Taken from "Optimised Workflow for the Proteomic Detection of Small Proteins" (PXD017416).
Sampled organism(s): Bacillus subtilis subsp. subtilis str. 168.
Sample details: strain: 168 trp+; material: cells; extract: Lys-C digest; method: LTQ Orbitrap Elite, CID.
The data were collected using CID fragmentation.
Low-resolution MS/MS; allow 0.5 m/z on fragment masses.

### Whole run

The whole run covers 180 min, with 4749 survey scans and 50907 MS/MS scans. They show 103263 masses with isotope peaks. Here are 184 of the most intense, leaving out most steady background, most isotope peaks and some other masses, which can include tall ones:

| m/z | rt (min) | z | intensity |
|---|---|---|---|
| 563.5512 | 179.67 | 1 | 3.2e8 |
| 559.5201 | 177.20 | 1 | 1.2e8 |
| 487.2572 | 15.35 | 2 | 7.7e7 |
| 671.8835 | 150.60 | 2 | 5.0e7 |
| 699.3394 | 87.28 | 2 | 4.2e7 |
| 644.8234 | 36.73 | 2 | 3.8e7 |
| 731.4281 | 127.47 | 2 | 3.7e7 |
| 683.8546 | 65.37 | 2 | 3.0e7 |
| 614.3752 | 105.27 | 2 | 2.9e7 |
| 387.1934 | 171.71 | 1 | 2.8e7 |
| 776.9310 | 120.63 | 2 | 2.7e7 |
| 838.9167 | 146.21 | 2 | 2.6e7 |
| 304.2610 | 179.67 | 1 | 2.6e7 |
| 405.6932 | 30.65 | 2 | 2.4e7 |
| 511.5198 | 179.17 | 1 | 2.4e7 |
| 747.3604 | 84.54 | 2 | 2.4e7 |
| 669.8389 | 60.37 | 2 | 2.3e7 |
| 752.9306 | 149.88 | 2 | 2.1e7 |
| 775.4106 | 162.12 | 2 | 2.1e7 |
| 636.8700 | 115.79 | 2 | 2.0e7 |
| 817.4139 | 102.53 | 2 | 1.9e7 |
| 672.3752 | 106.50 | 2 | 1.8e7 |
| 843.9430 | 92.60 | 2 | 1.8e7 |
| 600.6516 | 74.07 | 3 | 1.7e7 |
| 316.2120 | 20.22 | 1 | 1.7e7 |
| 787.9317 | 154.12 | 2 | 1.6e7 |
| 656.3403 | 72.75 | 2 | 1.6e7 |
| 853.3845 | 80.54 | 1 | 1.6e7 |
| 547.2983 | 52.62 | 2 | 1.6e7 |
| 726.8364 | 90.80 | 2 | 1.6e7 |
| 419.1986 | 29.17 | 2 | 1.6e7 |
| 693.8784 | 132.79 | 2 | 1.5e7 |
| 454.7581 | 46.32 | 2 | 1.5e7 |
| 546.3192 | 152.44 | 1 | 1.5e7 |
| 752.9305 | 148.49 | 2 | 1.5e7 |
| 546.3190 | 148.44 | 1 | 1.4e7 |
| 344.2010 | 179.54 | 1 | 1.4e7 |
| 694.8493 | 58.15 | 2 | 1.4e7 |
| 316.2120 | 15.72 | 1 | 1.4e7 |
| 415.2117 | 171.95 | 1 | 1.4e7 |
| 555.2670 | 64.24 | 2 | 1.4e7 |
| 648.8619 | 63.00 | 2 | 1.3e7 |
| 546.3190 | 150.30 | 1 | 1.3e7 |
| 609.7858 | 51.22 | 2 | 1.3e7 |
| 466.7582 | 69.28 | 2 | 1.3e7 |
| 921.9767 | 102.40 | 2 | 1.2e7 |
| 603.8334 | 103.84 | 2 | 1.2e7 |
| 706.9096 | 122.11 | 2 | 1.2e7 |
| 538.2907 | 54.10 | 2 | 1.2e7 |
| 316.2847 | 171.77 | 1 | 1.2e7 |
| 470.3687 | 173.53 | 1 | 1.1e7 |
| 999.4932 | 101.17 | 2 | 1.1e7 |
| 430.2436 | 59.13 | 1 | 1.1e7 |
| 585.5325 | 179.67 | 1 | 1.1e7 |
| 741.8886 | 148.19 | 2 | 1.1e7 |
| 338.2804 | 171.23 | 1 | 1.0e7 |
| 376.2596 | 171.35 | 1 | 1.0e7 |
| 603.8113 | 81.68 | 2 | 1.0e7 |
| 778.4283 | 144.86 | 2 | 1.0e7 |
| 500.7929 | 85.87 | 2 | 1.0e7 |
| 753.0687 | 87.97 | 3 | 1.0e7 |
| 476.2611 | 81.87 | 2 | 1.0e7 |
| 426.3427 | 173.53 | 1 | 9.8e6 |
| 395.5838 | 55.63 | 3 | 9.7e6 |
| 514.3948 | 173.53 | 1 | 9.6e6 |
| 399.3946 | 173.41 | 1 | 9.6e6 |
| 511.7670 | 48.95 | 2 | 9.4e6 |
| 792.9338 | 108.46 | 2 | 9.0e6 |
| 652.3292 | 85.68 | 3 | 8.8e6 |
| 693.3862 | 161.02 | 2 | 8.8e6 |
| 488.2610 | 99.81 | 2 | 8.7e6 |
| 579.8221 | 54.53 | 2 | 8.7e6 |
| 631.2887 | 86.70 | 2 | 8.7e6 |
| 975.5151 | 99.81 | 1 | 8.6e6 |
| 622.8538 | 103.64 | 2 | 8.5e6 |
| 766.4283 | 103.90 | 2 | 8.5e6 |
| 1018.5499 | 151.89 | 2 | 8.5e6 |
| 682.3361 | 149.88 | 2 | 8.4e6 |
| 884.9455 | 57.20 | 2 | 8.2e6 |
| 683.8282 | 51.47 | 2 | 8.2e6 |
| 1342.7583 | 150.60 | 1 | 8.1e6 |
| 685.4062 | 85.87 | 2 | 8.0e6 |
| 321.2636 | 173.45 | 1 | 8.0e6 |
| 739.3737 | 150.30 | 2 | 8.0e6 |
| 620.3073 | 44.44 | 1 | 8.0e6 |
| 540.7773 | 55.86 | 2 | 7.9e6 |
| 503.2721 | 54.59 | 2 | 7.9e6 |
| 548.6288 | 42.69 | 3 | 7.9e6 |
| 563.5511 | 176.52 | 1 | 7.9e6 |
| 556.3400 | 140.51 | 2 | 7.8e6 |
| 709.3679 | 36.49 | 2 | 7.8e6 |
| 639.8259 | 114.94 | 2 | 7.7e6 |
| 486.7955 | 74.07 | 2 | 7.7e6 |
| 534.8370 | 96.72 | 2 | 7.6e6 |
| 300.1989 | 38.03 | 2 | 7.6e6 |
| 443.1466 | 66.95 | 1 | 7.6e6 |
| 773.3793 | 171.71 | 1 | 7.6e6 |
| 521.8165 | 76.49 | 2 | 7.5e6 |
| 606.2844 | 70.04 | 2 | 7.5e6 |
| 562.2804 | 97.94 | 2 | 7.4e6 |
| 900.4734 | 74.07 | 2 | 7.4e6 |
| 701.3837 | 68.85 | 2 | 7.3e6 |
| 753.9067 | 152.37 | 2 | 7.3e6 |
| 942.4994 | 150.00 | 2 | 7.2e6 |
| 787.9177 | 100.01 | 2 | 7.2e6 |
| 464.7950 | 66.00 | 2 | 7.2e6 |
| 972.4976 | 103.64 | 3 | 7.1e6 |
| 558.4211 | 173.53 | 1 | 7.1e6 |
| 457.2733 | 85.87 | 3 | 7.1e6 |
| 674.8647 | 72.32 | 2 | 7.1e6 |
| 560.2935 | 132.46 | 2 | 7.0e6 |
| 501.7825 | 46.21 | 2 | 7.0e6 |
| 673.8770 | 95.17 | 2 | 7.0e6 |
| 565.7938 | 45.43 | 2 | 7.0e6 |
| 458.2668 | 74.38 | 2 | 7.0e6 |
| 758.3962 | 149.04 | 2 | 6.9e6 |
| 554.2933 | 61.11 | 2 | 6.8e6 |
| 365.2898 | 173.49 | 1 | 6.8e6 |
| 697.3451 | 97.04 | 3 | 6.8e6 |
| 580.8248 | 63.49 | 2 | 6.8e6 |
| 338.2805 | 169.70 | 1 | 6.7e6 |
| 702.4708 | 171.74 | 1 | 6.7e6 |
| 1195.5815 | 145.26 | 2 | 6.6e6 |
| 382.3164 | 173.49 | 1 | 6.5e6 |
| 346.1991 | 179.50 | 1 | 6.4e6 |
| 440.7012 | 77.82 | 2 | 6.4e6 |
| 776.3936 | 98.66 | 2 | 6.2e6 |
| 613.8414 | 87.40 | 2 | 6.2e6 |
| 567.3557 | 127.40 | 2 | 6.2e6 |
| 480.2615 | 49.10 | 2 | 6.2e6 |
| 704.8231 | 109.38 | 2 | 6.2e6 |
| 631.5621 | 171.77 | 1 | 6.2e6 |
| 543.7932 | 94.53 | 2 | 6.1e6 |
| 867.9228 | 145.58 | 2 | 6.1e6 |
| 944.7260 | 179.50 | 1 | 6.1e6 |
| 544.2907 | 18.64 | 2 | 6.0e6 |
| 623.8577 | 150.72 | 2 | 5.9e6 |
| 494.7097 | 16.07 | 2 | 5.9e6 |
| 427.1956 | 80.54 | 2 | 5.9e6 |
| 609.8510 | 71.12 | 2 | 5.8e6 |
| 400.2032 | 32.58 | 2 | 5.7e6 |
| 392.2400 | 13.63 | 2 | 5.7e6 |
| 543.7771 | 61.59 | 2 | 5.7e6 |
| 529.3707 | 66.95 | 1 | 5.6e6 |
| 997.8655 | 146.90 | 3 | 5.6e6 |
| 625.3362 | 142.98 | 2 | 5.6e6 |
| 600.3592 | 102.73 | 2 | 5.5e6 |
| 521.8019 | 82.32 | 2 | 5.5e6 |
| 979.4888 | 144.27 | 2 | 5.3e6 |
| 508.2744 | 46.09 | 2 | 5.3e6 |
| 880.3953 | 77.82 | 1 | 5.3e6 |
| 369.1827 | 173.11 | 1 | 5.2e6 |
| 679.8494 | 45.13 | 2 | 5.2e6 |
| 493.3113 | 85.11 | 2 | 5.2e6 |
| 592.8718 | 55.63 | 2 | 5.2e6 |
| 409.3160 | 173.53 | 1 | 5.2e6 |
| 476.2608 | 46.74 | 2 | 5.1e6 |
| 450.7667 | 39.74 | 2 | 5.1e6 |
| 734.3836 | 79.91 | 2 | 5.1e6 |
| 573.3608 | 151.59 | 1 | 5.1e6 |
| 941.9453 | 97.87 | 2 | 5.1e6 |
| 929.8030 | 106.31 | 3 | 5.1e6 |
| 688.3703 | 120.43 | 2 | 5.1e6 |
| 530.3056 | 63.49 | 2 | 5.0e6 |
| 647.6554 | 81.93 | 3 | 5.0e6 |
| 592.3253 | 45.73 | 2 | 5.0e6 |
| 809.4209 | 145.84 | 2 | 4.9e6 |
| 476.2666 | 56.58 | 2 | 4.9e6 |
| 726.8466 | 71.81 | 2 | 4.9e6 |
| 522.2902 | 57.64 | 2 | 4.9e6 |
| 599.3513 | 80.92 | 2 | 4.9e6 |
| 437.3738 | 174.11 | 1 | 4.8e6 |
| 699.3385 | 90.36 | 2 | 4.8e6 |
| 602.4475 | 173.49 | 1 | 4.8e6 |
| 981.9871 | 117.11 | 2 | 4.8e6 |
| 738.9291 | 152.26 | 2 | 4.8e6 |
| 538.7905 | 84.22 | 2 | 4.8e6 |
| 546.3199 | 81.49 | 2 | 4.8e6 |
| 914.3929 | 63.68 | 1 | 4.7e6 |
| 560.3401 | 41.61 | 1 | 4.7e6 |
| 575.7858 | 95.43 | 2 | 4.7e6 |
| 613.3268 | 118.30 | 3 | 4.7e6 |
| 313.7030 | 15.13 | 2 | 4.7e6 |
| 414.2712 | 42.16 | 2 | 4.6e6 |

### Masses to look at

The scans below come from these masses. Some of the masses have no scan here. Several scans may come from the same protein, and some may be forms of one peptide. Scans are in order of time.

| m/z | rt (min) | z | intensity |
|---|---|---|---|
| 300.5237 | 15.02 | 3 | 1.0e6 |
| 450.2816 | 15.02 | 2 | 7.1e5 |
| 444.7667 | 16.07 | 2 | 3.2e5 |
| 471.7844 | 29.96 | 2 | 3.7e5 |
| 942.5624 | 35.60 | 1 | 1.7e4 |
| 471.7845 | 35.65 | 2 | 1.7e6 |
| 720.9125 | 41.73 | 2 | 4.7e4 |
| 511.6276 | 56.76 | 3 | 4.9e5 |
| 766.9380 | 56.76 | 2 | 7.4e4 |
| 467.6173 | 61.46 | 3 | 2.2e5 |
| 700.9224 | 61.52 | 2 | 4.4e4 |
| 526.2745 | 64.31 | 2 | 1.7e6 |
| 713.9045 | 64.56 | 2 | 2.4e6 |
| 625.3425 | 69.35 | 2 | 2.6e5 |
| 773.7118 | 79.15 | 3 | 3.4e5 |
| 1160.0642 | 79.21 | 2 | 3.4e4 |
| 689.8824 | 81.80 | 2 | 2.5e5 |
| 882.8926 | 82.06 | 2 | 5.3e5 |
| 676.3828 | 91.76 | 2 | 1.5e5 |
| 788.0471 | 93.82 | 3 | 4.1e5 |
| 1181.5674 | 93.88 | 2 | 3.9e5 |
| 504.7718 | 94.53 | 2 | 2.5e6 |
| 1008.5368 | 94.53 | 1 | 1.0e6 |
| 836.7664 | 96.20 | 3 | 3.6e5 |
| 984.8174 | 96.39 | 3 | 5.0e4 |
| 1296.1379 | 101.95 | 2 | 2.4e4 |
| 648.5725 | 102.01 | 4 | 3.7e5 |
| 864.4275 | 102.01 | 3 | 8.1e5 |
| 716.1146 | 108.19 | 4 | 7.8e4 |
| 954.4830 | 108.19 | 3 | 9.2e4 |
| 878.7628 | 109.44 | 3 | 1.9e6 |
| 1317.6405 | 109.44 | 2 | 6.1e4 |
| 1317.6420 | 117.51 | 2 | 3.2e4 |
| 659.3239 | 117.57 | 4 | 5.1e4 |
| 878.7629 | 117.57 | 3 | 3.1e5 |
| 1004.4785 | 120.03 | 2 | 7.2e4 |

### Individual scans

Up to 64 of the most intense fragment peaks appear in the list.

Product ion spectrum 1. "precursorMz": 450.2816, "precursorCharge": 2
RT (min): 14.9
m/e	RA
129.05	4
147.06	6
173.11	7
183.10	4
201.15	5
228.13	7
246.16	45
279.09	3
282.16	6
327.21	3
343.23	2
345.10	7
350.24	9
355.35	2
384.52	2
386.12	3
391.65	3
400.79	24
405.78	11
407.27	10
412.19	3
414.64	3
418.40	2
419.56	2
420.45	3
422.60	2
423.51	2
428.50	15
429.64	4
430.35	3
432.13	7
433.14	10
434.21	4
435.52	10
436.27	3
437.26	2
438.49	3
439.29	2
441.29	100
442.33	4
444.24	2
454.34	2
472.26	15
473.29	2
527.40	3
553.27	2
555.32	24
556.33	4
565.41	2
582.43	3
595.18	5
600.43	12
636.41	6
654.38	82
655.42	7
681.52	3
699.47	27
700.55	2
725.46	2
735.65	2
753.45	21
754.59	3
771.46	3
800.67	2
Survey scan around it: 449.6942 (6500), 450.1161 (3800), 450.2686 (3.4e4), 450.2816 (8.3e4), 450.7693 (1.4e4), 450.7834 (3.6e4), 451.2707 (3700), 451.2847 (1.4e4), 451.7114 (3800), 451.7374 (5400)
Putative IDs:
1. VTVKPEVK (0.99)
Protein: Trigger factor (tig, P80698)
Marked peaks: 147.06 = y(1), 246.16 = y(2), 472.26 = y(4), 600.43 = y(5), 699.47 = y(6), 350.24 = y(6)++, 400.79 = y(7)++, 201.15 = b(2), 654.38 = b(6), 753.45 = b(7), 454.34 = y(4)-H2O, 582.43 = y(5)-H2O, 681.52 = y(6)-H2O, 183.10 = b(2)-H2O, 282.16 = b(3)-H2O, 636.41 = b(6)-H2O, 173.11 = a(2), 441.29 = prec-H2O++, 473.29 = y(4) M+1, 655.42 = b(6) M+1, 700.55 = y(6) M+1, 754.59 = b(7) M+1

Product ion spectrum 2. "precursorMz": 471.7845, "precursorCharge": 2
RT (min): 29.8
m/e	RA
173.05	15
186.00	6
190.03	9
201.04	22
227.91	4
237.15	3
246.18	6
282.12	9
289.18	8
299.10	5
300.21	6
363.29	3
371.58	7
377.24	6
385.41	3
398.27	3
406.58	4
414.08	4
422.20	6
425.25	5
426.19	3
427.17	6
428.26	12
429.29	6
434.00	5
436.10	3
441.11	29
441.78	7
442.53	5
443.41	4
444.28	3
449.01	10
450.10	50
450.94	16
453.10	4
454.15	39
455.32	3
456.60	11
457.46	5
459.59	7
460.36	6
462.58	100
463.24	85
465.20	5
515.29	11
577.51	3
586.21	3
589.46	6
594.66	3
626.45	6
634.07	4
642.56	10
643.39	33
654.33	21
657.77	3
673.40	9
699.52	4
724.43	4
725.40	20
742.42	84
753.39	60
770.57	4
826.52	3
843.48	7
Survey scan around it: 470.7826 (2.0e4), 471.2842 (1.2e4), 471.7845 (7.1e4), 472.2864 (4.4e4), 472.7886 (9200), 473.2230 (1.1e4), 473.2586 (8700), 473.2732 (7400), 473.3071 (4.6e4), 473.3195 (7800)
Putative IDs: no peptide assigned

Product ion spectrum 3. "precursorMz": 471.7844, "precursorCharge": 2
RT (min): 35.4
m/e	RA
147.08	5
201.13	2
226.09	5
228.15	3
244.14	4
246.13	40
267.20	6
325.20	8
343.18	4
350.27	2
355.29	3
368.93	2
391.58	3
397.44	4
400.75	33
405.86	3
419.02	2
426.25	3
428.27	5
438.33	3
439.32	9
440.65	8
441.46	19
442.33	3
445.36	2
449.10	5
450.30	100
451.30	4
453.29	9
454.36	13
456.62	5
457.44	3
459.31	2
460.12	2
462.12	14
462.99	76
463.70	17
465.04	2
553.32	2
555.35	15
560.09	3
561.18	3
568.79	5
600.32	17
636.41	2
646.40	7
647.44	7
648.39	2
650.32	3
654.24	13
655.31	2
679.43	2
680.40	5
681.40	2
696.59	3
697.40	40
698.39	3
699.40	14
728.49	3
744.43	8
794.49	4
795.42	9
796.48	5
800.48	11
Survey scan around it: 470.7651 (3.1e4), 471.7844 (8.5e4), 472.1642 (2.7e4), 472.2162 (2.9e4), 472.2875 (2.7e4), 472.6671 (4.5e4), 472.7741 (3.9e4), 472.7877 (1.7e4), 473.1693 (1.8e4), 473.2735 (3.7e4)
Relative to scan 1, this peptide measures about 43.01 Da heavier. Recurring here: that scan's y(1), y(2), y(5), y(6) and y(7)++. Shifted by that mass: scan 1's b(2) to 244.14, b(6) to 697.40.
Putative IDs:
1. (carb)-VTVKPEVK (0.90)
Protein: Trigger factor (tig, P80698)
Marked peaks: 147.08 = y(1), 246.13 = y(2), 600.32 = y(5), 699.40 = y(6), 800.48 = y(7), 400.75 = y(7)++, 244.14 = b(2), 343.18 = b(3), 697.40 = b(6), 226.09 = b(2)-H2O, 325.20 = b(3)-H2O, 453.29 = b(4)-H2O, 679.43 = b(6)-H2O, 680.40 = b(6)-NH3, 454.36 = b(4)-NH3 or y(4)-H2O, 462.99 = prec-H2O++, 463.70 = prec-NH3++, 698.39 = b(6) M+1

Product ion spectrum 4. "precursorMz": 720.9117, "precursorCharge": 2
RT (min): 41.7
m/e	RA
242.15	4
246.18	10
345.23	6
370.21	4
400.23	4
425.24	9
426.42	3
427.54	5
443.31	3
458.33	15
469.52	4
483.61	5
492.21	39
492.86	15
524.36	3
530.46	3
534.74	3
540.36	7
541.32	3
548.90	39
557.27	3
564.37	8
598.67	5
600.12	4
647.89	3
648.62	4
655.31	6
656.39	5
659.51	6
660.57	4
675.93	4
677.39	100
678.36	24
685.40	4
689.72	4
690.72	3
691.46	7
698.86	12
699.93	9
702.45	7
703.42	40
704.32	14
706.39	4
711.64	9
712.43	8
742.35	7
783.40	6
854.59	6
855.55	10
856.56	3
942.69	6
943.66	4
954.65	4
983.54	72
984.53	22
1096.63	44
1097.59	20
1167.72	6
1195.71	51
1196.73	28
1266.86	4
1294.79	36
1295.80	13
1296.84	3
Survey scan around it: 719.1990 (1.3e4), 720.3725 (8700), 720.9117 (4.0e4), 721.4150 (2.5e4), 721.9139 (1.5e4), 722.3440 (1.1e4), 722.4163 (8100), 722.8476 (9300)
Putative IDs:
1. (cam)-ALQERQAELVVK (0.55)
2. anything else (0.45)
Protein: Trigger factor (tig, P80698), if the peptide is right
Marked peaks: 246.18 = y(2), 345.23 = y(3), 458.33 = y(4), 942.69 = y(8), 242.15 = b(2), 370.21 = b(3), 655.31 = b(5), 783.40 = b(6), 854.59 = b(7), 983.54 = b(8), 492.21 = b(8)++, 1096.63 = b(9), 548.90 = b(9)++, 1195.71 = b(10), 1294.79 = b(11), 1167.72 = a(10), 943.66 = y(8) M+1, 984.53 = b(8) M+1, 1097.59 = b(9) M+1, 1196.73 = b(10) M+1

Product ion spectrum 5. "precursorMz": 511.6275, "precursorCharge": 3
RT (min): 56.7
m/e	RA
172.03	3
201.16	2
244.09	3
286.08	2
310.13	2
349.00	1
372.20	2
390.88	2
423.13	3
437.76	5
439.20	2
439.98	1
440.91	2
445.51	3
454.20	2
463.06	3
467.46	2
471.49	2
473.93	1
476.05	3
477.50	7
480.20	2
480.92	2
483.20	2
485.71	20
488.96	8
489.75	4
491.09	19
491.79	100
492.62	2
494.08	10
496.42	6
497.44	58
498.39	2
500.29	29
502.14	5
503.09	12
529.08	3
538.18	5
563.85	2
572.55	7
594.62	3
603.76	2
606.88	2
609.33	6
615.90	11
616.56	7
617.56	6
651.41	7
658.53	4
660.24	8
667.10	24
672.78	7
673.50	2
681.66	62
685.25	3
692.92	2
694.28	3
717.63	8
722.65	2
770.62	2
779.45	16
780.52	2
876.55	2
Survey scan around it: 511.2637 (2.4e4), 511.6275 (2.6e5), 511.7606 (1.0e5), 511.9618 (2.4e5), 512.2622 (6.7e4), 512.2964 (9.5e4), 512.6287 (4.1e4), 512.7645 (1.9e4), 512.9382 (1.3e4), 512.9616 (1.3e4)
Putative IDs:
1. VTVKPEVK(carb)LGEYK (0.25)
2. VTVK(carb)PEVKLGEYK (0.10)
3. anything else (0.65)
Same sequence; the site is what is uncertain.
Protein: Trigger factor (tig, P80698), if the peptide is right
Marked peaks (first sequence): 439.20 = y(3), 609.33 = y(5), 667.10 = y(11)++, 717.63 = y(12)++, 497.44 = a(5)

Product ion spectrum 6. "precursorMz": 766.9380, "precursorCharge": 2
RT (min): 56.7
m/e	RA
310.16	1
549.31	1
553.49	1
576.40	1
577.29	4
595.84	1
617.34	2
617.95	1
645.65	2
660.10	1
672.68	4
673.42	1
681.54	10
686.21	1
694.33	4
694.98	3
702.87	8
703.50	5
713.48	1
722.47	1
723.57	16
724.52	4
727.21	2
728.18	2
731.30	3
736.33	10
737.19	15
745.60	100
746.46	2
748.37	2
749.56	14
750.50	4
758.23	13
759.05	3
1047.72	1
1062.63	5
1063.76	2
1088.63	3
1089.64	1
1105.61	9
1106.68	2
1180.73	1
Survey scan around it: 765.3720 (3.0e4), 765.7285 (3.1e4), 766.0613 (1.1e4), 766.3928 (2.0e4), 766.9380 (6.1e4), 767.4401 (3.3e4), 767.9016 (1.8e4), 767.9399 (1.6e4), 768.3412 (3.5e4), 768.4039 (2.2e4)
Putative IDs:
1. VTVKPEVKLGEYK(carb) (0.25)
2. (carb)-VTVKPEVKLGEYK (0.10)
3. anything else (0.65)
Same sequence; the site is what is uncertain.
Protein: Trigger factor (tig, P80698), if the peptide is right
Marked peaks (first sequence): 1105.61 = y(9), 1180.73 = b(11), 1088.63 = y(9)-NH3, 736.33 = b(7)-NH3, 758.23 = prec-H2O++, 1089.64 = y(9)-NH3 M+1, 1106.68 = y(9) M+1

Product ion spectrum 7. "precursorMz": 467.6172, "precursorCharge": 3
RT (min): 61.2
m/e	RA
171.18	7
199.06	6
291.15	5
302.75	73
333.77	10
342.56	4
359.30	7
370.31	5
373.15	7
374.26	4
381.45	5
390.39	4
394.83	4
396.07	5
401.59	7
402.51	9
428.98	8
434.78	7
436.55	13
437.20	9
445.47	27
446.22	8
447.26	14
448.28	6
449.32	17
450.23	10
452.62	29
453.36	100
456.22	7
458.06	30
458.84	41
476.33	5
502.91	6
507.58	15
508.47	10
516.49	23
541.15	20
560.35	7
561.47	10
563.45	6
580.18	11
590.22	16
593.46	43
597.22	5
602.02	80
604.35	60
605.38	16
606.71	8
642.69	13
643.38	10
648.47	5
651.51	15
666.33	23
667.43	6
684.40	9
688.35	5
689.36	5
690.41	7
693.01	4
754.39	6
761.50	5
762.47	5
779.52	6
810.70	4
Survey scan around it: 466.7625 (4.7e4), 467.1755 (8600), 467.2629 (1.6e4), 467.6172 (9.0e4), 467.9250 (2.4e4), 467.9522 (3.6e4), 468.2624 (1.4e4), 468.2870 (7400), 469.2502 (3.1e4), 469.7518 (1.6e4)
Putative IDs:
1. VVK(carb)QVSIPGFRK (0.90)
Protein: Trigger factor (tig, P80698)
Marked peaks: 604.35 = y(5), 302.75 = y(5)++, 359.30 = y(6)++, 452.62 = y(8)++, 516.49 = y(9)++, 602.02 = y(10)++, 651.51 = y(11)++, 199.06 = b(2), 370.31 = b(3), 597.22 = b(5), 684.40 = b(6), 476.33 = b(9)++, 666.33 = b(6)-H2O, 333.77 = b(6)-H2O++, 171.18 = a(2), 605.38 = y(5) M+1, 667.43 = b(6)-H2O M+1

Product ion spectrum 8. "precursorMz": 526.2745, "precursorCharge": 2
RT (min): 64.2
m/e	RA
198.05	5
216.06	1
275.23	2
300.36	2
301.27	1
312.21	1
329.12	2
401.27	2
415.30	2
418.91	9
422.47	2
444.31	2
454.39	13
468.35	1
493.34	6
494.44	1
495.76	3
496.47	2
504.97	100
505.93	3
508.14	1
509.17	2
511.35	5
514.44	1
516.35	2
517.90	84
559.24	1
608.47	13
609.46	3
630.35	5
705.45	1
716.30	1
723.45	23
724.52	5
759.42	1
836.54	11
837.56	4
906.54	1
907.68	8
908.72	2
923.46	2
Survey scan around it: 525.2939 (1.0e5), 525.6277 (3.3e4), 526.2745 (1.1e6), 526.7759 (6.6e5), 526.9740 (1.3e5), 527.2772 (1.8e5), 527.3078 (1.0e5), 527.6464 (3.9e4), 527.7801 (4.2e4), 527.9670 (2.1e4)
Putative IDs:
1. (carb)-TALDDAFKK (0.85)
2. anything else (0.15)
Protein: Trigger factor (tig, P80698)
Marked peaks: 493.34 = y(4), 608.47 = y(5), 723.45 = y(6), 836.54 = y(7), 418.91 = y(7)++, 907.68 = y(8), 454.39 = y(8)++, 329.12 = b(3), 630.35 = b(6), 198.05 = b(2)-H2O, 494.44 = y(4) M+1, 609.46 = y(5) M+1, 724.52 = y(6) M+1, 837.56 = y(7) M+1, 908.72 = y(8) M+1

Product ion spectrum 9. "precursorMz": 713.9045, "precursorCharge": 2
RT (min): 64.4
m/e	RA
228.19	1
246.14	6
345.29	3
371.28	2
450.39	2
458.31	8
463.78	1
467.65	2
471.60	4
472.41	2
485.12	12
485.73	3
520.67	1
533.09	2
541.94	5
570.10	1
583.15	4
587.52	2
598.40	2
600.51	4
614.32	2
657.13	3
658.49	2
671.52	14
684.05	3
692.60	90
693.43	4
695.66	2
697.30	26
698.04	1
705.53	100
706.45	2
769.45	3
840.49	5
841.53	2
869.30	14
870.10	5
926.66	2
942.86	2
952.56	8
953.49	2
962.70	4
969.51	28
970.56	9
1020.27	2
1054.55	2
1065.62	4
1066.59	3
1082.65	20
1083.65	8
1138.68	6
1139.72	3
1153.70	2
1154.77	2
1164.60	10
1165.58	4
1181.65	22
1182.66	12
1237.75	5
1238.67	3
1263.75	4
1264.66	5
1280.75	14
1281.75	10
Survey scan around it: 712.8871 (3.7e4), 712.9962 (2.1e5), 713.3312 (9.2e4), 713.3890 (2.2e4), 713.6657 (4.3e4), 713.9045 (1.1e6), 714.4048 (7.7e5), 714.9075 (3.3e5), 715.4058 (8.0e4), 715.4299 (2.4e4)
Putative IDs:
1. (carb)-ALQERQAELVVK (0.85)
2. anything else (0.15)
Protein: Trigger factor (tig, P80698)
Marked peaks: 246.14 = y(2), 345.29 = y(3), 458.31 = y(4), 587.52 = y(5), 658.49 = y(6), 600.51 = y(10)++, 657.13 = y(11)++, 485.12 = b(4), 840.49 = b(7), 969.51 = b(8), 1082.65 = b(9), 1181.65 = b(10), 1280.75 = b(11), 952.56 = b(8)-NH3, 1065.62 = b(9)-NH3, 1164.60 = b(10)-NH3, 1263.75 = b(11)-NH3, 841.53 = b(7) M+1, 953.49 = b(8)-NH3 M+1, 970.56 = b(8) M+1, 1066.59 = b(9)-NH3 M+1, 1083.65 = b(9) M+1, 1165.58 = b(10)-NH3 M+1, 1281.75 = b(11) M+1

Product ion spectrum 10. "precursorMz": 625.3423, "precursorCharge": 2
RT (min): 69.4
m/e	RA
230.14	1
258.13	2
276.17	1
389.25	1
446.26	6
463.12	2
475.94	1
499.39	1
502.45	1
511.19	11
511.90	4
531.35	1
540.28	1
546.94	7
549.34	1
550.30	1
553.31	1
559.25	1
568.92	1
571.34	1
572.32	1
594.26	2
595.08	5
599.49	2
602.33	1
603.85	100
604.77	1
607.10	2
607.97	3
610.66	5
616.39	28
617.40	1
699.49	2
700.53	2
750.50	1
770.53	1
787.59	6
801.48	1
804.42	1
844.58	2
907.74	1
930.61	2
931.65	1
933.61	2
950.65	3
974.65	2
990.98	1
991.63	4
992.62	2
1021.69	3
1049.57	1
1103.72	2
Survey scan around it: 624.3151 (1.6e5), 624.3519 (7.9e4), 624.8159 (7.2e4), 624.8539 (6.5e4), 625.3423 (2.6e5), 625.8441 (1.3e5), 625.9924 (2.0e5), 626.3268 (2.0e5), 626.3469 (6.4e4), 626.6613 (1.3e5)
Putative IDs:
1. LGEYK(carb)GLGIEK (0.90)
Protein: Trigger factor (tig, P80698)
Marked peaks: 950.65 = y(8)

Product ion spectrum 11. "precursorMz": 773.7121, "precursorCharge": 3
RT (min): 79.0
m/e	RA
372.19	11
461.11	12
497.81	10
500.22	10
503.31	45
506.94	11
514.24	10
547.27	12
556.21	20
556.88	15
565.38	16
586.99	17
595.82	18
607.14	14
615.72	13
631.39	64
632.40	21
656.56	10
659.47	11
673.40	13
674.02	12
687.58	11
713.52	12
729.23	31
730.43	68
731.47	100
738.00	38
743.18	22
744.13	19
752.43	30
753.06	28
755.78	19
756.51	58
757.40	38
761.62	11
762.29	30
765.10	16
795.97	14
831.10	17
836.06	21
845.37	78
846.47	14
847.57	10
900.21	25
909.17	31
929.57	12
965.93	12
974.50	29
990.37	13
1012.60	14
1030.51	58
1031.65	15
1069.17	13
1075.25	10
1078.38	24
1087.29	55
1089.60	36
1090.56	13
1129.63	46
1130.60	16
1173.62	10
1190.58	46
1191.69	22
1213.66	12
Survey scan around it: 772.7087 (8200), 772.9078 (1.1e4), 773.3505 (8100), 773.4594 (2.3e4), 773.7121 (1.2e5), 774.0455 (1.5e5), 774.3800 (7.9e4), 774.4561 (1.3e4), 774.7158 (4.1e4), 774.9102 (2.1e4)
Putative IDs:
1. GLGIEKDDTTVTDEDVQNELK (0.99)
Protein: Trigger factor (tig, P80698)
Marked peaks: 503.31 = y(4), 631.39 = y(5), 730.43 = y(6), 845.37 = y(7), 974.50 = y(8), 1089.60 = y(9), 1190.58 = y(10), 595.82 = y(10)++, 1075.25 = y(19)++, 929.57 = b(9), 1129.63 = b(11), 565.38 = b(11)++, 673.40 = b(13)++, 738.00 = b(14)++, 909.17 = b(17)++, 965.93 = b(18)++, 1087.29 = b(20)++, 372.19 = y(3)-NH3, 506.94 = b(10)-H2O++, 836.06 = b(16)-H2O++, 1030.51 = b(10) or b(19)++, 632.40 = y(5) M+1, 846.47 = y(7) M+1, 1090.56 = y(9) M+1, 1130.60 = b(11) M+1, 1191.69 = y(10) M+1

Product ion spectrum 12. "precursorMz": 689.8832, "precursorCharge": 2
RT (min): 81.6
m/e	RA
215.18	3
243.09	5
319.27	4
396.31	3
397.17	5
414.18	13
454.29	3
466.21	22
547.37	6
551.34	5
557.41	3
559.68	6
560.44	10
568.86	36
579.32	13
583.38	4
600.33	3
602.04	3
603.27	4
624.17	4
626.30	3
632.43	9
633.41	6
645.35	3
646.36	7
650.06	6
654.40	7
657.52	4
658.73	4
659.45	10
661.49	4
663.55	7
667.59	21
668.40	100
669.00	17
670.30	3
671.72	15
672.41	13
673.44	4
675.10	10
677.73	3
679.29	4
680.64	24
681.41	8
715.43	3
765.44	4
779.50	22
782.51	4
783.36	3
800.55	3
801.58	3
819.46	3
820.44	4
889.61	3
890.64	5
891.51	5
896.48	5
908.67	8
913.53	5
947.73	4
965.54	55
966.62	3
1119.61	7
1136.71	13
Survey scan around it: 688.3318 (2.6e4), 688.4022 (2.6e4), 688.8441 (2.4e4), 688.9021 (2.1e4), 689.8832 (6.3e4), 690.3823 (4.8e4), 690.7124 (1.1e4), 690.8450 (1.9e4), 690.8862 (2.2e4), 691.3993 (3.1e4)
Putative IDs:
1. IEK(carb)GESLIFTAK (0.90)
Protein: Trigger factor (tig, P80698)
Marked peaks: 319.27 = y(3), 466.21 = y(4), 579.32 = y(5), 779.50 = y(7), 908.67 = y(8), 965.54 = y(9), 1136.71 = y(10), 568.86 = y(10)++, 243.09 = b(2), 414.18 = b(3), 600.33 = b(5), 800.55 = b(7), 913.53 = b(8), 890.64 = y(8)-H2O, 1119.61 = y(10)-NH3, 396.31 = b(3)-H2O, 397.17 = b(3)-NH3, 454.29 = b(4)-NH3, 583.38 = b(5)-NH3, 670.30 = b(6)-NH3, 782.51 = b(7)-H2O, 896.48 = b(8)-NH3, 215.18 = a(2), 659.45 = a(6), 966.62 = y(9) M+1

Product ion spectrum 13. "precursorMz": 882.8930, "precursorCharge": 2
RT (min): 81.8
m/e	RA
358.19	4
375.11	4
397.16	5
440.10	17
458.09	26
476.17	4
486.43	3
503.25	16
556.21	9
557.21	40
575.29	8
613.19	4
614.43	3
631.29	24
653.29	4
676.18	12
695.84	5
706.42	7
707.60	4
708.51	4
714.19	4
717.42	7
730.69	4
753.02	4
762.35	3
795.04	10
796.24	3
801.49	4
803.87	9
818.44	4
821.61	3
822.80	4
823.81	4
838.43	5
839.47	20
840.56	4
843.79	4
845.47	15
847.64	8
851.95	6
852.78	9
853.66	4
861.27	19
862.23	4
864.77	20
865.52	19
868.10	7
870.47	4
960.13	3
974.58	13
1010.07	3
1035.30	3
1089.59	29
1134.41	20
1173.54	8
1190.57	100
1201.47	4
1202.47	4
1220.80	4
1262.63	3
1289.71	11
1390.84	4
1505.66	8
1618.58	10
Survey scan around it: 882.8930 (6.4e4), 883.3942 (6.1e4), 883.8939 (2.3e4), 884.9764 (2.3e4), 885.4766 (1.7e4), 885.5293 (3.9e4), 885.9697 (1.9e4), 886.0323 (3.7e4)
Against scan 11, the neutral mass is about 554.34 Da lighter. Shared peaks include scan 11's y(4), y(5), y(7), y(8), y(9) and y(10). Shifted by that mass: that scan's b(9) to 375.11 (b(3) here), b(11) to 575.29 (b(5) here).
Putative IDs:
1. (carb)-DDTTVTDEDVQNELK (0.90)
Protein: Trigger factor (tig, P80698)
Marked peaks: 503.25 = y(4), 631.29 = y(5), 845.47 = y(7), 974.58 = y(8), 1089.59 = y(9), 1190.57 = y(10), 1289.71 = y(11), 1390.84 = y(12), 695.84 = y(12)++, 803.87 = y(14)++, 375.11 = b(3), 476.17 = b(4), 575.29 = b(5), 676.18 = b(6), 1035.30 = b(9), 1134.41 = b(10), 1262.63 = b(11), 1505.66 = b(13), 1618.58 = b(14), 1173.54 = y(10)-NH3, 795.04 = y(14)-H2O++, 458.09 = b(4)-H2O, 557.21 = b(5)-H2O

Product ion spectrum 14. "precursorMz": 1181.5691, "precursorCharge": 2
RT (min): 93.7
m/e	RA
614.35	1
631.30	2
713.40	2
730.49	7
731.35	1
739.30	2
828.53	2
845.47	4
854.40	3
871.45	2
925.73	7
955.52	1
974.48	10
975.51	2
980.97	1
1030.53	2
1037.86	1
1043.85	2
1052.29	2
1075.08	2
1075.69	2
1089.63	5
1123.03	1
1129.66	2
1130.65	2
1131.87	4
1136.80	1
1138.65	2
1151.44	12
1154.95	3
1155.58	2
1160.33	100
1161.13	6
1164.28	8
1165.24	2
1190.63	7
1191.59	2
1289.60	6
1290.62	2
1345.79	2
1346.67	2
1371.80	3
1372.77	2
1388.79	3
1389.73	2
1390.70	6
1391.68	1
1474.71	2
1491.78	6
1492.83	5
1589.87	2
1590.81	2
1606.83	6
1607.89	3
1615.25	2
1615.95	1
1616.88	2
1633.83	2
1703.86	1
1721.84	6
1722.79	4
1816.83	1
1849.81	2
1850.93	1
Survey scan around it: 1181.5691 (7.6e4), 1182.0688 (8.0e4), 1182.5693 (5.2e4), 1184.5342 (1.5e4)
Against scan 11, the neutral mass is about 43.01 Da heavier. The peaks in common include scan 11's y(6), y(7), y(8), y(9), y(10) and y(19)++.
Putative IDs:
1. (carb)-GLGIEKDDTTVTDEDVQNELK (0.90)
Protein: Trigger factor (tig, P80698)
Marked peaks: 730.49 = y(6), 845.47 = y(7), 974.48 = y(8), 1089.63 = y(9), 1190.63 = y(10), 1289.60 = y(11), 1390.70 = y(12), 1491.78 = y(13), 1606.83 = y(14), 1721.84 = y(15), 1849.81 = y(16), 925.73 = y(16)++, 1075.08 = y(19)++, 871.45 = b(8), 1388.79 = b(13), 713.40 = y(6)-NH3, 828.53 = y(7)-NH3, 1589.87 = y(14)-NH3, 739.30 = b(7)-NH3, 854.40 = b(8)-NH3, 955.52 = b(9)-NH3, 1371.80 = b(13)-NH3, 731.35 = y(6) M+1, 975.51 = y(8) M+1, 1191.59 = y(10) M+1, 1290.62 = y(11) M+1, 1389.73 = b(13) M+1, 1391.68 = y(12) M+1, 1492.83 = y(13) M+1, 1590.81 = y(14)-NH3 M+1, 1607.89 = y(14) M+1, 1722.79 = y(15) M+1, 1850.93 = y(16) M+1

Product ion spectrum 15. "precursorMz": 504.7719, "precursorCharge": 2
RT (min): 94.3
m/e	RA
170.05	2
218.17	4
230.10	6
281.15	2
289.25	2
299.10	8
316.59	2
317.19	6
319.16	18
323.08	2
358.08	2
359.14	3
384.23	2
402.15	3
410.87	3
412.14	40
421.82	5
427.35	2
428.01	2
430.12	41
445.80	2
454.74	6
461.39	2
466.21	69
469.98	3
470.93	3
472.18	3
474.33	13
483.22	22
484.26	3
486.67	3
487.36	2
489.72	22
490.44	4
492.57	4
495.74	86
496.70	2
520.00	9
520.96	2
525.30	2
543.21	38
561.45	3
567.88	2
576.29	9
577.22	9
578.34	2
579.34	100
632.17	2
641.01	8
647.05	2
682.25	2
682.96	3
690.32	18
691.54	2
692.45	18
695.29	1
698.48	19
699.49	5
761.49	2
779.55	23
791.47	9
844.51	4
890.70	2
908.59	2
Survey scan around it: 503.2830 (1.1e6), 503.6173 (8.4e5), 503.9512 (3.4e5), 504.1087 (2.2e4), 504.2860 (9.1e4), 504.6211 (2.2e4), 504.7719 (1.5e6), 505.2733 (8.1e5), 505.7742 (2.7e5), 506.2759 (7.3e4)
Against scan 12, the neutral mass is about 370.22 Da lighter. The peaks in common include that scan's y(3), y(4), y(5) and y(7). Moved by the same mass: scan 12's b(5) to 230.10 (b(2) here), b(7) to 430.12 (b(4) here), b(8) to 543.21 (b(5) here).
Putative IDs:
1. (carb)-GESLIFTAK (0.90)
Protein: Trigger factor (tig, P80698)
Marked peaks: 218.17 = y(2), 319.16 = y(3), 466.21 = y(4), 579.34 = y(5), 692.45 = y(6), 779.55 = y(7), 454.74 = y(8)++, 230.10 = b(2), 317.19 = b(3), 430.12 = b(4), 543.21 = b(5), 690.32 = b(6), 791.47 = b(7), 761.49 = y(7)-H2O, 299.10 = b(3)-H2O, 412.14 = b(4)-H2O, 525.30 = b(5)-H2O, 844.51 = b(8)-H2O, 289.25 = a(3), 402.15 = a(4), 495.74 = prec-H2O++

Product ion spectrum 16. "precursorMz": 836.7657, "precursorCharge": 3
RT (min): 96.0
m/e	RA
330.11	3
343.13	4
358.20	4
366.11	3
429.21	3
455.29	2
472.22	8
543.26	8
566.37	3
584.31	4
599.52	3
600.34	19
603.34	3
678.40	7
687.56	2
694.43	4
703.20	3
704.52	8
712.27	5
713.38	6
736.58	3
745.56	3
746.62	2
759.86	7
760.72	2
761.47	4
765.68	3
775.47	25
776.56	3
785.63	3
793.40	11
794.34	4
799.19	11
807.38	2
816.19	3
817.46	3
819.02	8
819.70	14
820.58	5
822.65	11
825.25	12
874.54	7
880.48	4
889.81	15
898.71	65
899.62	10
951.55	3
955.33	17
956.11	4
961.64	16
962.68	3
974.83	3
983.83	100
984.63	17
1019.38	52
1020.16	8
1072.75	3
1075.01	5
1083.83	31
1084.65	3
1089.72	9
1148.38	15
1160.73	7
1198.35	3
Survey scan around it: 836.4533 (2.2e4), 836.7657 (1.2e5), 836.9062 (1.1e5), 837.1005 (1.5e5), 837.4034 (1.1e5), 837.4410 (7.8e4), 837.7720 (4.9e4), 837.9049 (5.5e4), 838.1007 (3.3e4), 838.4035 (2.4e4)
Putative IDs:
1. (carb)-AVEEAGIEPVDRPEIDVEKIEK (0.40)
2. anything else (0.60)
Protein: Trigger factor (tig, P80698), if the peptide is right
Marked peaks: 745.56 = y(6), 678.40 = y(11)++, 785.63 = y(13)++, 898.71 = y(15)++, 955.33 = y(16)++, 983.83 = y(17)++, 1019.38 = y(18)++, 1083.83 = y(19)++, 1148.38 = y(20)++, 799.19 = y(21)+++, 343.13 = b(3), 472.22 = b(4), 543.26 = b(5), 600.34 = b(6), 713.38 = b(7), 825.25 = b(15)++ or y(14)-H2O++, 889.81 = y(15)-H2O++ or y(15)-NH3++

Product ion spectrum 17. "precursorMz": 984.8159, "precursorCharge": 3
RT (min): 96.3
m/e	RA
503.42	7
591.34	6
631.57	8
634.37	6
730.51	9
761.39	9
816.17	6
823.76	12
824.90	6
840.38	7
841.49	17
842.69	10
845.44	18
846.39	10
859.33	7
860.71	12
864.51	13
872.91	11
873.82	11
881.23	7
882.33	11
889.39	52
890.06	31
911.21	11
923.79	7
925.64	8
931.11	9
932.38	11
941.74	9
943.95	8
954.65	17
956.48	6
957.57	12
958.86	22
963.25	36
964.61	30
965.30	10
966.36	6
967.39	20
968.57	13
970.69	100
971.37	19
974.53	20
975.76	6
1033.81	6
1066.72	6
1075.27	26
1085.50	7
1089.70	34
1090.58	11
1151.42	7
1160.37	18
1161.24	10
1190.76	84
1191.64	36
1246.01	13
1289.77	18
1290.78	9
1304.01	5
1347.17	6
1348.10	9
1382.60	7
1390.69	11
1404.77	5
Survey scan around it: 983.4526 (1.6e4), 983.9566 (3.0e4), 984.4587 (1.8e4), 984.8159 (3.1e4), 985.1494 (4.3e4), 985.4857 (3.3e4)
Compared with scan 14, this peptide measures about 590.30 Da heavier. The peaks in common include scan 14's y(6), y(7), y(9), y(10), y(11), y(12), y(16)++ and y(19)++.
Putative IDs:
1. LGEYK(carb)GLGIEKDDTTVTDEDVQNELK (0.55)
2. (carb)-LGEYKGLGIEKDDTTVTDEDVQNELK (0.20)
3. LGEYKGLGIEK(carb)DDTTVTDEDVQNELK (0.10)
Same sequence; the site is what is uncertain.
Protein: Trigger factor (tig, P80698)
Marked peaks (first sequence): 503.42 = y(4), 631.57 = y(5), 730.51 = y(6), 845.44 = y(7), 1089.70 = y(9), 1190.76 = y(10), 1289.77 = y(11), 1390.69 = y(12), 925.64 = y(16)++, 1075.27 = y(19)++, 1160.37 = y(21)++, 1246.01 = y(22)++, 634.37 = b(5), 882.33 = b(16)++, 932.38 = b(17)++, 1347.17 = b(24)++, 1085.50 = b(10)-H2O, 923.79 = b(17)-H2O++, 957.57 = b(9)-NH3 or y(8)-NH3, 974.53 = y(8) or b(9), 846.39 = y(7) M+1, 1090.58 = y(9) M+1, 1191.64 = y(10) M+1, 1290.78 = y(11) M+1

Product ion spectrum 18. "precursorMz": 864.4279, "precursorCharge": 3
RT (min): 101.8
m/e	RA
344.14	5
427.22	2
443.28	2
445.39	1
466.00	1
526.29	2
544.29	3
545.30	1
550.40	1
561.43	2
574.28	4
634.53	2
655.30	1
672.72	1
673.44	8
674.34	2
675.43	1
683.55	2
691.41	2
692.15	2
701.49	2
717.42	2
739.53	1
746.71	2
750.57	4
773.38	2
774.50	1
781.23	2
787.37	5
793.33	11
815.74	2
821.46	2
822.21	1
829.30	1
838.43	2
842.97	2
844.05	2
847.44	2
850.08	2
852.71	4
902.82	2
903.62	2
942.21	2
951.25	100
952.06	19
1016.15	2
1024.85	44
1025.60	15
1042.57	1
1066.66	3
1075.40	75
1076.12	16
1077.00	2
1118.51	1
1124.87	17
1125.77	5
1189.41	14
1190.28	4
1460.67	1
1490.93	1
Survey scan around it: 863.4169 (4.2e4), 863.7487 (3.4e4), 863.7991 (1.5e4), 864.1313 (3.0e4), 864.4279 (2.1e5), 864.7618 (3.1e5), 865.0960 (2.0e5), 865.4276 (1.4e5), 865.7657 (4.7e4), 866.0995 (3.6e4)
Putative IDs:
1. DVEVTFPEEYHAEDLAGKPAVFK (0.99)
Protein: Trigger factor (tig, P80698)
Marked peaks: 746.71 = y(7), 951.25 = y(17)++, 634.53 = y(17)+++, 1024.85 = y(18)++, 1075.40 = y(19)++, 717.42 = y(19)+++, 1124.87 = y(20)++, 1189.41 = y(21)++, 793.33 = y(21)+++, 344.14 = b(3), 443.28 = b(4), 544.29 = b(5), 526.29 = b(5)-H2O, 673.44 = b(6)-H2O, 545.30 = b(5) M+1, 674.34 = b(6)-H2O M+1

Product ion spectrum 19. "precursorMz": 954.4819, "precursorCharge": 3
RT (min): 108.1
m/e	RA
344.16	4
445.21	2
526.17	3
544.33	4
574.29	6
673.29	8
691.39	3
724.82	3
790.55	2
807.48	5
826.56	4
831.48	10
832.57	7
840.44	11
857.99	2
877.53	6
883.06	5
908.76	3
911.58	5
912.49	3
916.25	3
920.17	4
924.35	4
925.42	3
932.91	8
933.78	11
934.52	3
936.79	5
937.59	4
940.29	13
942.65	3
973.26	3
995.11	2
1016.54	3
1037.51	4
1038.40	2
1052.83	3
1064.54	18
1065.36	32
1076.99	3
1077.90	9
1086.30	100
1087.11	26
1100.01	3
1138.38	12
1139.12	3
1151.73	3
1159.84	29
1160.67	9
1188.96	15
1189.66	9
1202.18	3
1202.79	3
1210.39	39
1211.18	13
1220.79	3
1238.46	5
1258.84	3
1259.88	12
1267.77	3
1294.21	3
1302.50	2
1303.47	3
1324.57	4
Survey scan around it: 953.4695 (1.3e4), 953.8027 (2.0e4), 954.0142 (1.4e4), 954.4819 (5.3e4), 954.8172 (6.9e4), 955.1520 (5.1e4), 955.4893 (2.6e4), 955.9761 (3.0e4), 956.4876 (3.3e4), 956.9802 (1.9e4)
Putative IDs: unknown

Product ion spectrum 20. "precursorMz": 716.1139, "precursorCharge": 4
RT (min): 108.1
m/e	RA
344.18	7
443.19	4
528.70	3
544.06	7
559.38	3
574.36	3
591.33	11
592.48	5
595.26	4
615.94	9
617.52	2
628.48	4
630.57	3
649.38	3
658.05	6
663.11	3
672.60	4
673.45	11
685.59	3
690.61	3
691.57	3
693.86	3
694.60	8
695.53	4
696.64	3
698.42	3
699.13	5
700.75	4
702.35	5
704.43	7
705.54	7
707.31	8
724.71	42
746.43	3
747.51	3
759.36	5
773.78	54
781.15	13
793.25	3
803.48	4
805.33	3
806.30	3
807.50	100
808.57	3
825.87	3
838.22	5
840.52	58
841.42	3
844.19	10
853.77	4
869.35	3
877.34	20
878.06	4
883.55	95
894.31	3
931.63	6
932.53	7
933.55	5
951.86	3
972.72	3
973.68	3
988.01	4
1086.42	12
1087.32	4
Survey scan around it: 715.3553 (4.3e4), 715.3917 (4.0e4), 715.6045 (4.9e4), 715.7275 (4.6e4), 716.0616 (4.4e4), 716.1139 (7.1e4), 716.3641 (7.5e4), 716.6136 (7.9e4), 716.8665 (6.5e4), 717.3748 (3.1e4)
Putative IDs:
1. DVEVTFPEEYHAEDLAGK(carb)PAVFKVK (0.40)
2. DVEVTFPEEYHAEDLAGKPAVFK(carb)VK (0.35)
3. DVEVTFPEEYHAEDLAGKPAVFKVK(carb) (0.05)
4. anything else (0.20)
Same sequence; the site is what is uncertain.
Protein: Trigger factor (tig, P80698), if the peptide is right
Marked peaks (first sequence): 807.50 = y(21)+++, 840.52 = y(22)+++, 883.55 = y(23)+++, 344.18 = b(3), 443.19 = b(4), 781.15 = b(21)+++, 877.34 = y(23)-H2O+++, 673.45 = y(6)-H2O or b(6)-H2O, 724.71 = y(19)+++ or b(19)+++, 773.78 = b(13)++ or y(20)+++, 1086.42 = y(19)++ or b(19)++

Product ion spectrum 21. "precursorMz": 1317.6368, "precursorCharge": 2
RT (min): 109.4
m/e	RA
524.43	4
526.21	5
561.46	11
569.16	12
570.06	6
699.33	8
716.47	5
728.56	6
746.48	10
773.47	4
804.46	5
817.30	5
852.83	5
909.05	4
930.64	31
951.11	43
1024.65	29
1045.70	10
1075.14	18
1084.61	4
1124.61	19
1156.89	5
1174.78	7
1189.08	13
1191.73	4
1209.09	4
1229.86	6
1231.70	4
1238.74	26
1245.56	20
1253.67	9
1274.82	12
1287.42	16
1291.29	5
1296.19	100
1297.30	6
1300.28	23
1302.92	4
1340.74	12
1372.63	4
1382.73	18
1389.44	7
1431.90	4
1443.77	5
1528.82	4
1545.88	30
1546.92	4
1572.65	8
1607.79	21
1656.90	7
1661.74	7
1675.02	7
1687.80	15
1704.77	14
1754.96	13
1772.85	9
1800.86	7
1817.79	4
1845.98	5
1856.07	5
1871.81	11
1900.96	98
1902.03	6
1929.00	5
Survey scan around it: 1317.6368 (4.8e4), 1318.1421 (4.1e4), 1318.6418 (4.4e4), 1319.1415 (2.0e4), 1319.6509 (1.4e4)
Compared with scan 18, the neutral mass is about 43.00 Da heavier. Recurring here: scan 18's y(7), y(17)++, y(18)++, y(19)++, y(20)++ and y(21)++.
Putative IDs:
1. (carb)-DVEVTFPEEYHAEDLAGKPAVFK (0.85)
2. anything else (0.15)
Protein: Trigger factor (tig, P80698)
Marked peaks: 561.46 = y(5), 746.48 = y(7), 930.64 = y(9), 1045.70 = y(10), 1174.78 = y(11), 1245.56 = y(12), 1382.73 = y(13), 1545.88 = y(14), 773.47 = y(14)++, 1675.02 = y(15), 1900.96 = y(17), 951.11 = y(17)++, 1024.65 = y(18)++, 1075.14 = y(19)++, 1124.61 = y(20)++, 1189.08 = y(21)++, 1238.74 = y(22)++, 1704.77 = b(14), 1817.79 = b(15), 728.56 = y(7)-H2O, 1528.82 = y(14)-NH3, 1656.90 = y(15)-H2O, 716.47 = b(6)-H2O, 1372.63 = b(11)-NH3, 1800.86 = b(15)-NH3, 1871.81 = b(16)-NH3, 1546.92 = y(14) M+1, 1902.03 = y(17) M+1

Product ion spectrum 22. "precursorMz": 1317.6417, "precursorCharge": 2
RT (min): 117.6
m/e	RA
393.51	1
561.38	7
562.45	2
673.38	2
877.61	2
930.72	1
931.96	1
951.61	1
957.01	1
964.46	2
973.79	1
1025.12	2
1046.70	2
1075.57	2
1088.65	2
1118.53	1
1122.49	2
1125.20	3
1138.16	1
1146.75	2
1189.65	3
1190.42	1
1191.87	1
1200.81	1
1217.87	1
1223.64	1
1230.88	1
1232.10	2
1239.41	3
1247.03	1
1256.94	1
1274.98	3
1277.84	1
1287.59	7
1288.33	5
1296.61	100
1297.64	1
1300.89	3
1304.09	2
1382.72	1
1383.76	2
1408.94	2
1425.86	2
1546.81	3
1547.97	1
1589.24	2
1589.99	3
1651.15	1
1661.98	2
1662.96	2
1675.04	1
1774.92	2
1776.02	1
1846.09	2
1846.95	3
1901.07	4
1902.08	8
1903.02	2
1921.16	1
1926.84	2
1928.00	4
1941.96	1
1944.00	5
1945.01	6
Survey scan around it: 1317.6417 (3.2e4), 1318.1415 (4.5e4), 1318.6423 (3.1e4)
Putative IDs:
1. DVEVTFPEEYHAEDLAGK(carb)PAVFK (0.85)
2. anything else (0.15)
Protein: Trigger factor (tig, P80698)
Marked peaks: 561.38 = y(5), 1846.95 = y(16), 1944.00 = y(17), 1546.81 = b(13), 1774.92 = b(15), 1846.09 = b(16), 1926.84 = y(17)-NH3, 673.38 = b(6)-H2O, 562.45 = y(5) M+1, 1547.97 = b(13) M+1, 1776.02 = b(15) M+1, 1945.01 = y(17) M+1

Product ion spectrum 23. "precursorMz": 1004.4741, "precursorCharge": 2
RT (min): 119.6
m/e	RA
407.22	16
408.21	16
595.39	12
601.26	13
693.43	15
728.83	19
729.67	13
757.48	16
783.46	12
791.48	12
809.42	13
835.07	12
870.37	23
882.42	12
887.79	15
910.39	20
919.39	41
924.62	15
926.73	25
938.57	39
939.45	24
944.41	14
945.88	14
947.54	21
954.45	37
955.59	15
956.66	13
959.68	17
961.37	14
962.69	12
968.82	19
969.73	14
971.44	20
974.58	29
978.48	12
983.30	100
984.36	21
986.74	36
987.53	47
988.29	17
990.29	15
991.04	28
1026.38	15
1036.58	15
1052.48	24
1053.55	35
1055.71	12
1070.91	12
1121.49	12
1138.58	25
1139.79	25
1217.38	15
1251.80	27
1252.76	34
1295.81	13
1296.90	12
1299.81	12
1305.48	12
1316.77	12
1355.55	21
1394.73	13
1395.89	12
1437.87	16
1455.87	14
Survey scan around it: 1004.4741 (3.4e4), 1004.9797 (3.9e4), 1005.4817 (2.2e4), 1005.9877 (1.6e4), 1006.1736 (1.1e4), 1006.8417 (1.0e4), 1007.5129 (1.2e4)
Putative IDs:
1. (carb)-QEGNEGVLTVEVDAETFK (0.40)
2. anything else (0.60)
Protein: Trigger factor (tig, P80698), if the peptide is right
Marked peaks: 595.39 = y(5), 809.42 = y(7), 938.57 = y(8), 1138.58 = y(10), 1251.80 = y(11), 919.39 = y(17)++, 601.26 = b(5), 870.37 = b(8), 971.44 = b(9), 954.45 = b(9)-NH3, 1052.48 = b(10)-H2O, 1053.55 = b(10)-NH3, 939.45 = y(8) M+1, 955.59 = b(9)-NH3 M+1

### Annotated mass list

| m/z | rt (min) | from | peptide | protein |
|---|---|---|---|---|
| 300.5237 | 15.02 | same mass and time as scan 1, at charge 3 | VTVKPEVK | tig |
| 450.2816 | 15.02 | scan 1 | VTVKPEVK | tig |
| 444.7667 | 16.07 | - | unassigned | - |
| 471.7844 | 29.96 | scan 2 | unassigned | - |
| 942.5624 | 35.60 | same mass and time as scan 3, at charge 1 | (carb)-VTVKPEVK | tig |
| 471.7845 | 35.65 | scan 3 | (carb)-VTVKPEVK | tig |
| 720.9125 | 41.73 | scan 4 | (cam)-ALQERQAELVVK (uncertain) | tig, if the peptide is right |
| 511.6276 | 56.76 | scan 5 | VTVKPEVK(carb)LGEYK (only a guess) | tig, if the peptide is right |
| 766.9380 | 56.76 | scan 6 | VTVKPEVKLGEYK(carb) (only a guess) | tig, if the peptide is right |
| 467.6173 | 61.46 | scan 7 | VVK(carb)QVSIPGFRK | tig |
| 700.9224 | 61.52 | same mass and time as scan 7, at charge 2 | VVK(carb)QVSIPGFRK | tig |
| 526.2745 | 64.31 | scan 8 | (carb)-TALDDAFKK | tig |
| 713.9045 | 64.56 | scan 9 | (carb)-ALQERQAELVVK | tig |
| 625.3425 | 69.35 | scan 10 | LGEYK(carb)GLGIEK | tig |
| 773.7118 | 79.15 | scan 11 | GLGIEKDDTTVTDEDVQNELK | tig |
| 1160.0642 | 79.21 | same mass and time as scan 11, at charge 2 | GLGIEKDDTTVTDEDVQNELK | tig |
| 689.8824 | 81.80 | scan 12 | IEK(carb)GESLIFTAK | tig |
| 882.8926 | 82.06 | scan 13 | (carb)-DDTTVTDEDVQNELK | tig |
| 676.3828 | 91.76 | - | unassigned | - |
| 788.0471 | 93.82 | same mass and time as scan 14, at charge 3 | (carb)-GLGIEKDDTTVTDEDVQNELK | tig |
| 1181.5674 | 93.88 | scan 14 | (carb)-GLGIEKDDTTVTDEDVQNELK | tig |
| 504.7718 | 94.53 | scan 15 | (carb)-GESLIFTAK | tig |
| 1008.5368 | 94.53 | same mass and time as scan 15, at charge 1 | (carb)-GESLIFTAK | tig |
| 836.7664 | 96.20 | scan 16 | (carb)-AVEEAGIEPVDRPEIDVEKIEK (only a guess) | tig, if the peptide is right |
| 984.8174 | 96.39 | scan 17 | LGEYK(carb)GLGIEKDDTTVTDEDVQNELK (site uncertain) | tig |
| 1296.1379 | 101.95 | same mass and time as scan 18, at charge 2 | DVEVTFPEEYHAEDLAGKPAVFK | tig |
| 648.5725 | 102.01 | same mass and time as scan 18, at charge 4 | DVEVTFPEEYHAEDLAGKPAVFK | tig |
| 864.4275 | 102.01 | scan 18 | DVEVTFPEEYHAEDLAGKPAVFK | tig |
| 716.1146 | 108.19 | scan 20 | DVEVTFPEEYHAEDLAGK(carb)PAVFKVK (only a guess) | tig, if the peptide is right |
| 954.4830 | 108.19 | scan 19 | unassigned | - |
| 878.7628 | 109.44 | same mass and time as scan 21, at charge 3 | (carb)-DVEVTFPEEYHAEDLAGKPAVFK | tig |
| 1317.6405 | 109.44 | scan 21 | (carb)-DVEVTFPEEYHAEDLAGKPAVFK | tig |
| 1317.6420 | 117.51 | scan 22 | DVEVTFPEEYHAEDLAGK(carb)PAVFK | tig |
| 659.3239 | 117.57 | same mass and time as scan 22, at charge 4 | DVEVTFPEEYHAEDLAGK(carb)PAVFK | tig |
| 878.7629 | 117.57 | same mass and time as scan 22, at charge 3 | DVEVTFPEEYHAEDLAGK(carb)PAVFK | tig |
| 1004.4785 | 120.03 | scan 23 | (carb)-QEGNEGVLTVEVDAETFK (only a guess) | tig, if the peptide is right |

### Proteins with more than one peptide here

- Scans 1, 3, 7, 8, 9, 10, 11, 12, 13, 14, 15, 17, 18, 21 and 22: 11 peptides of Trigger factor (tig, P80698). These scans cover residues 26-46, 98-155 and 214-236 of its 424 residues. Scans 4, 5, 6, 16, 20 and 23 may belong here too.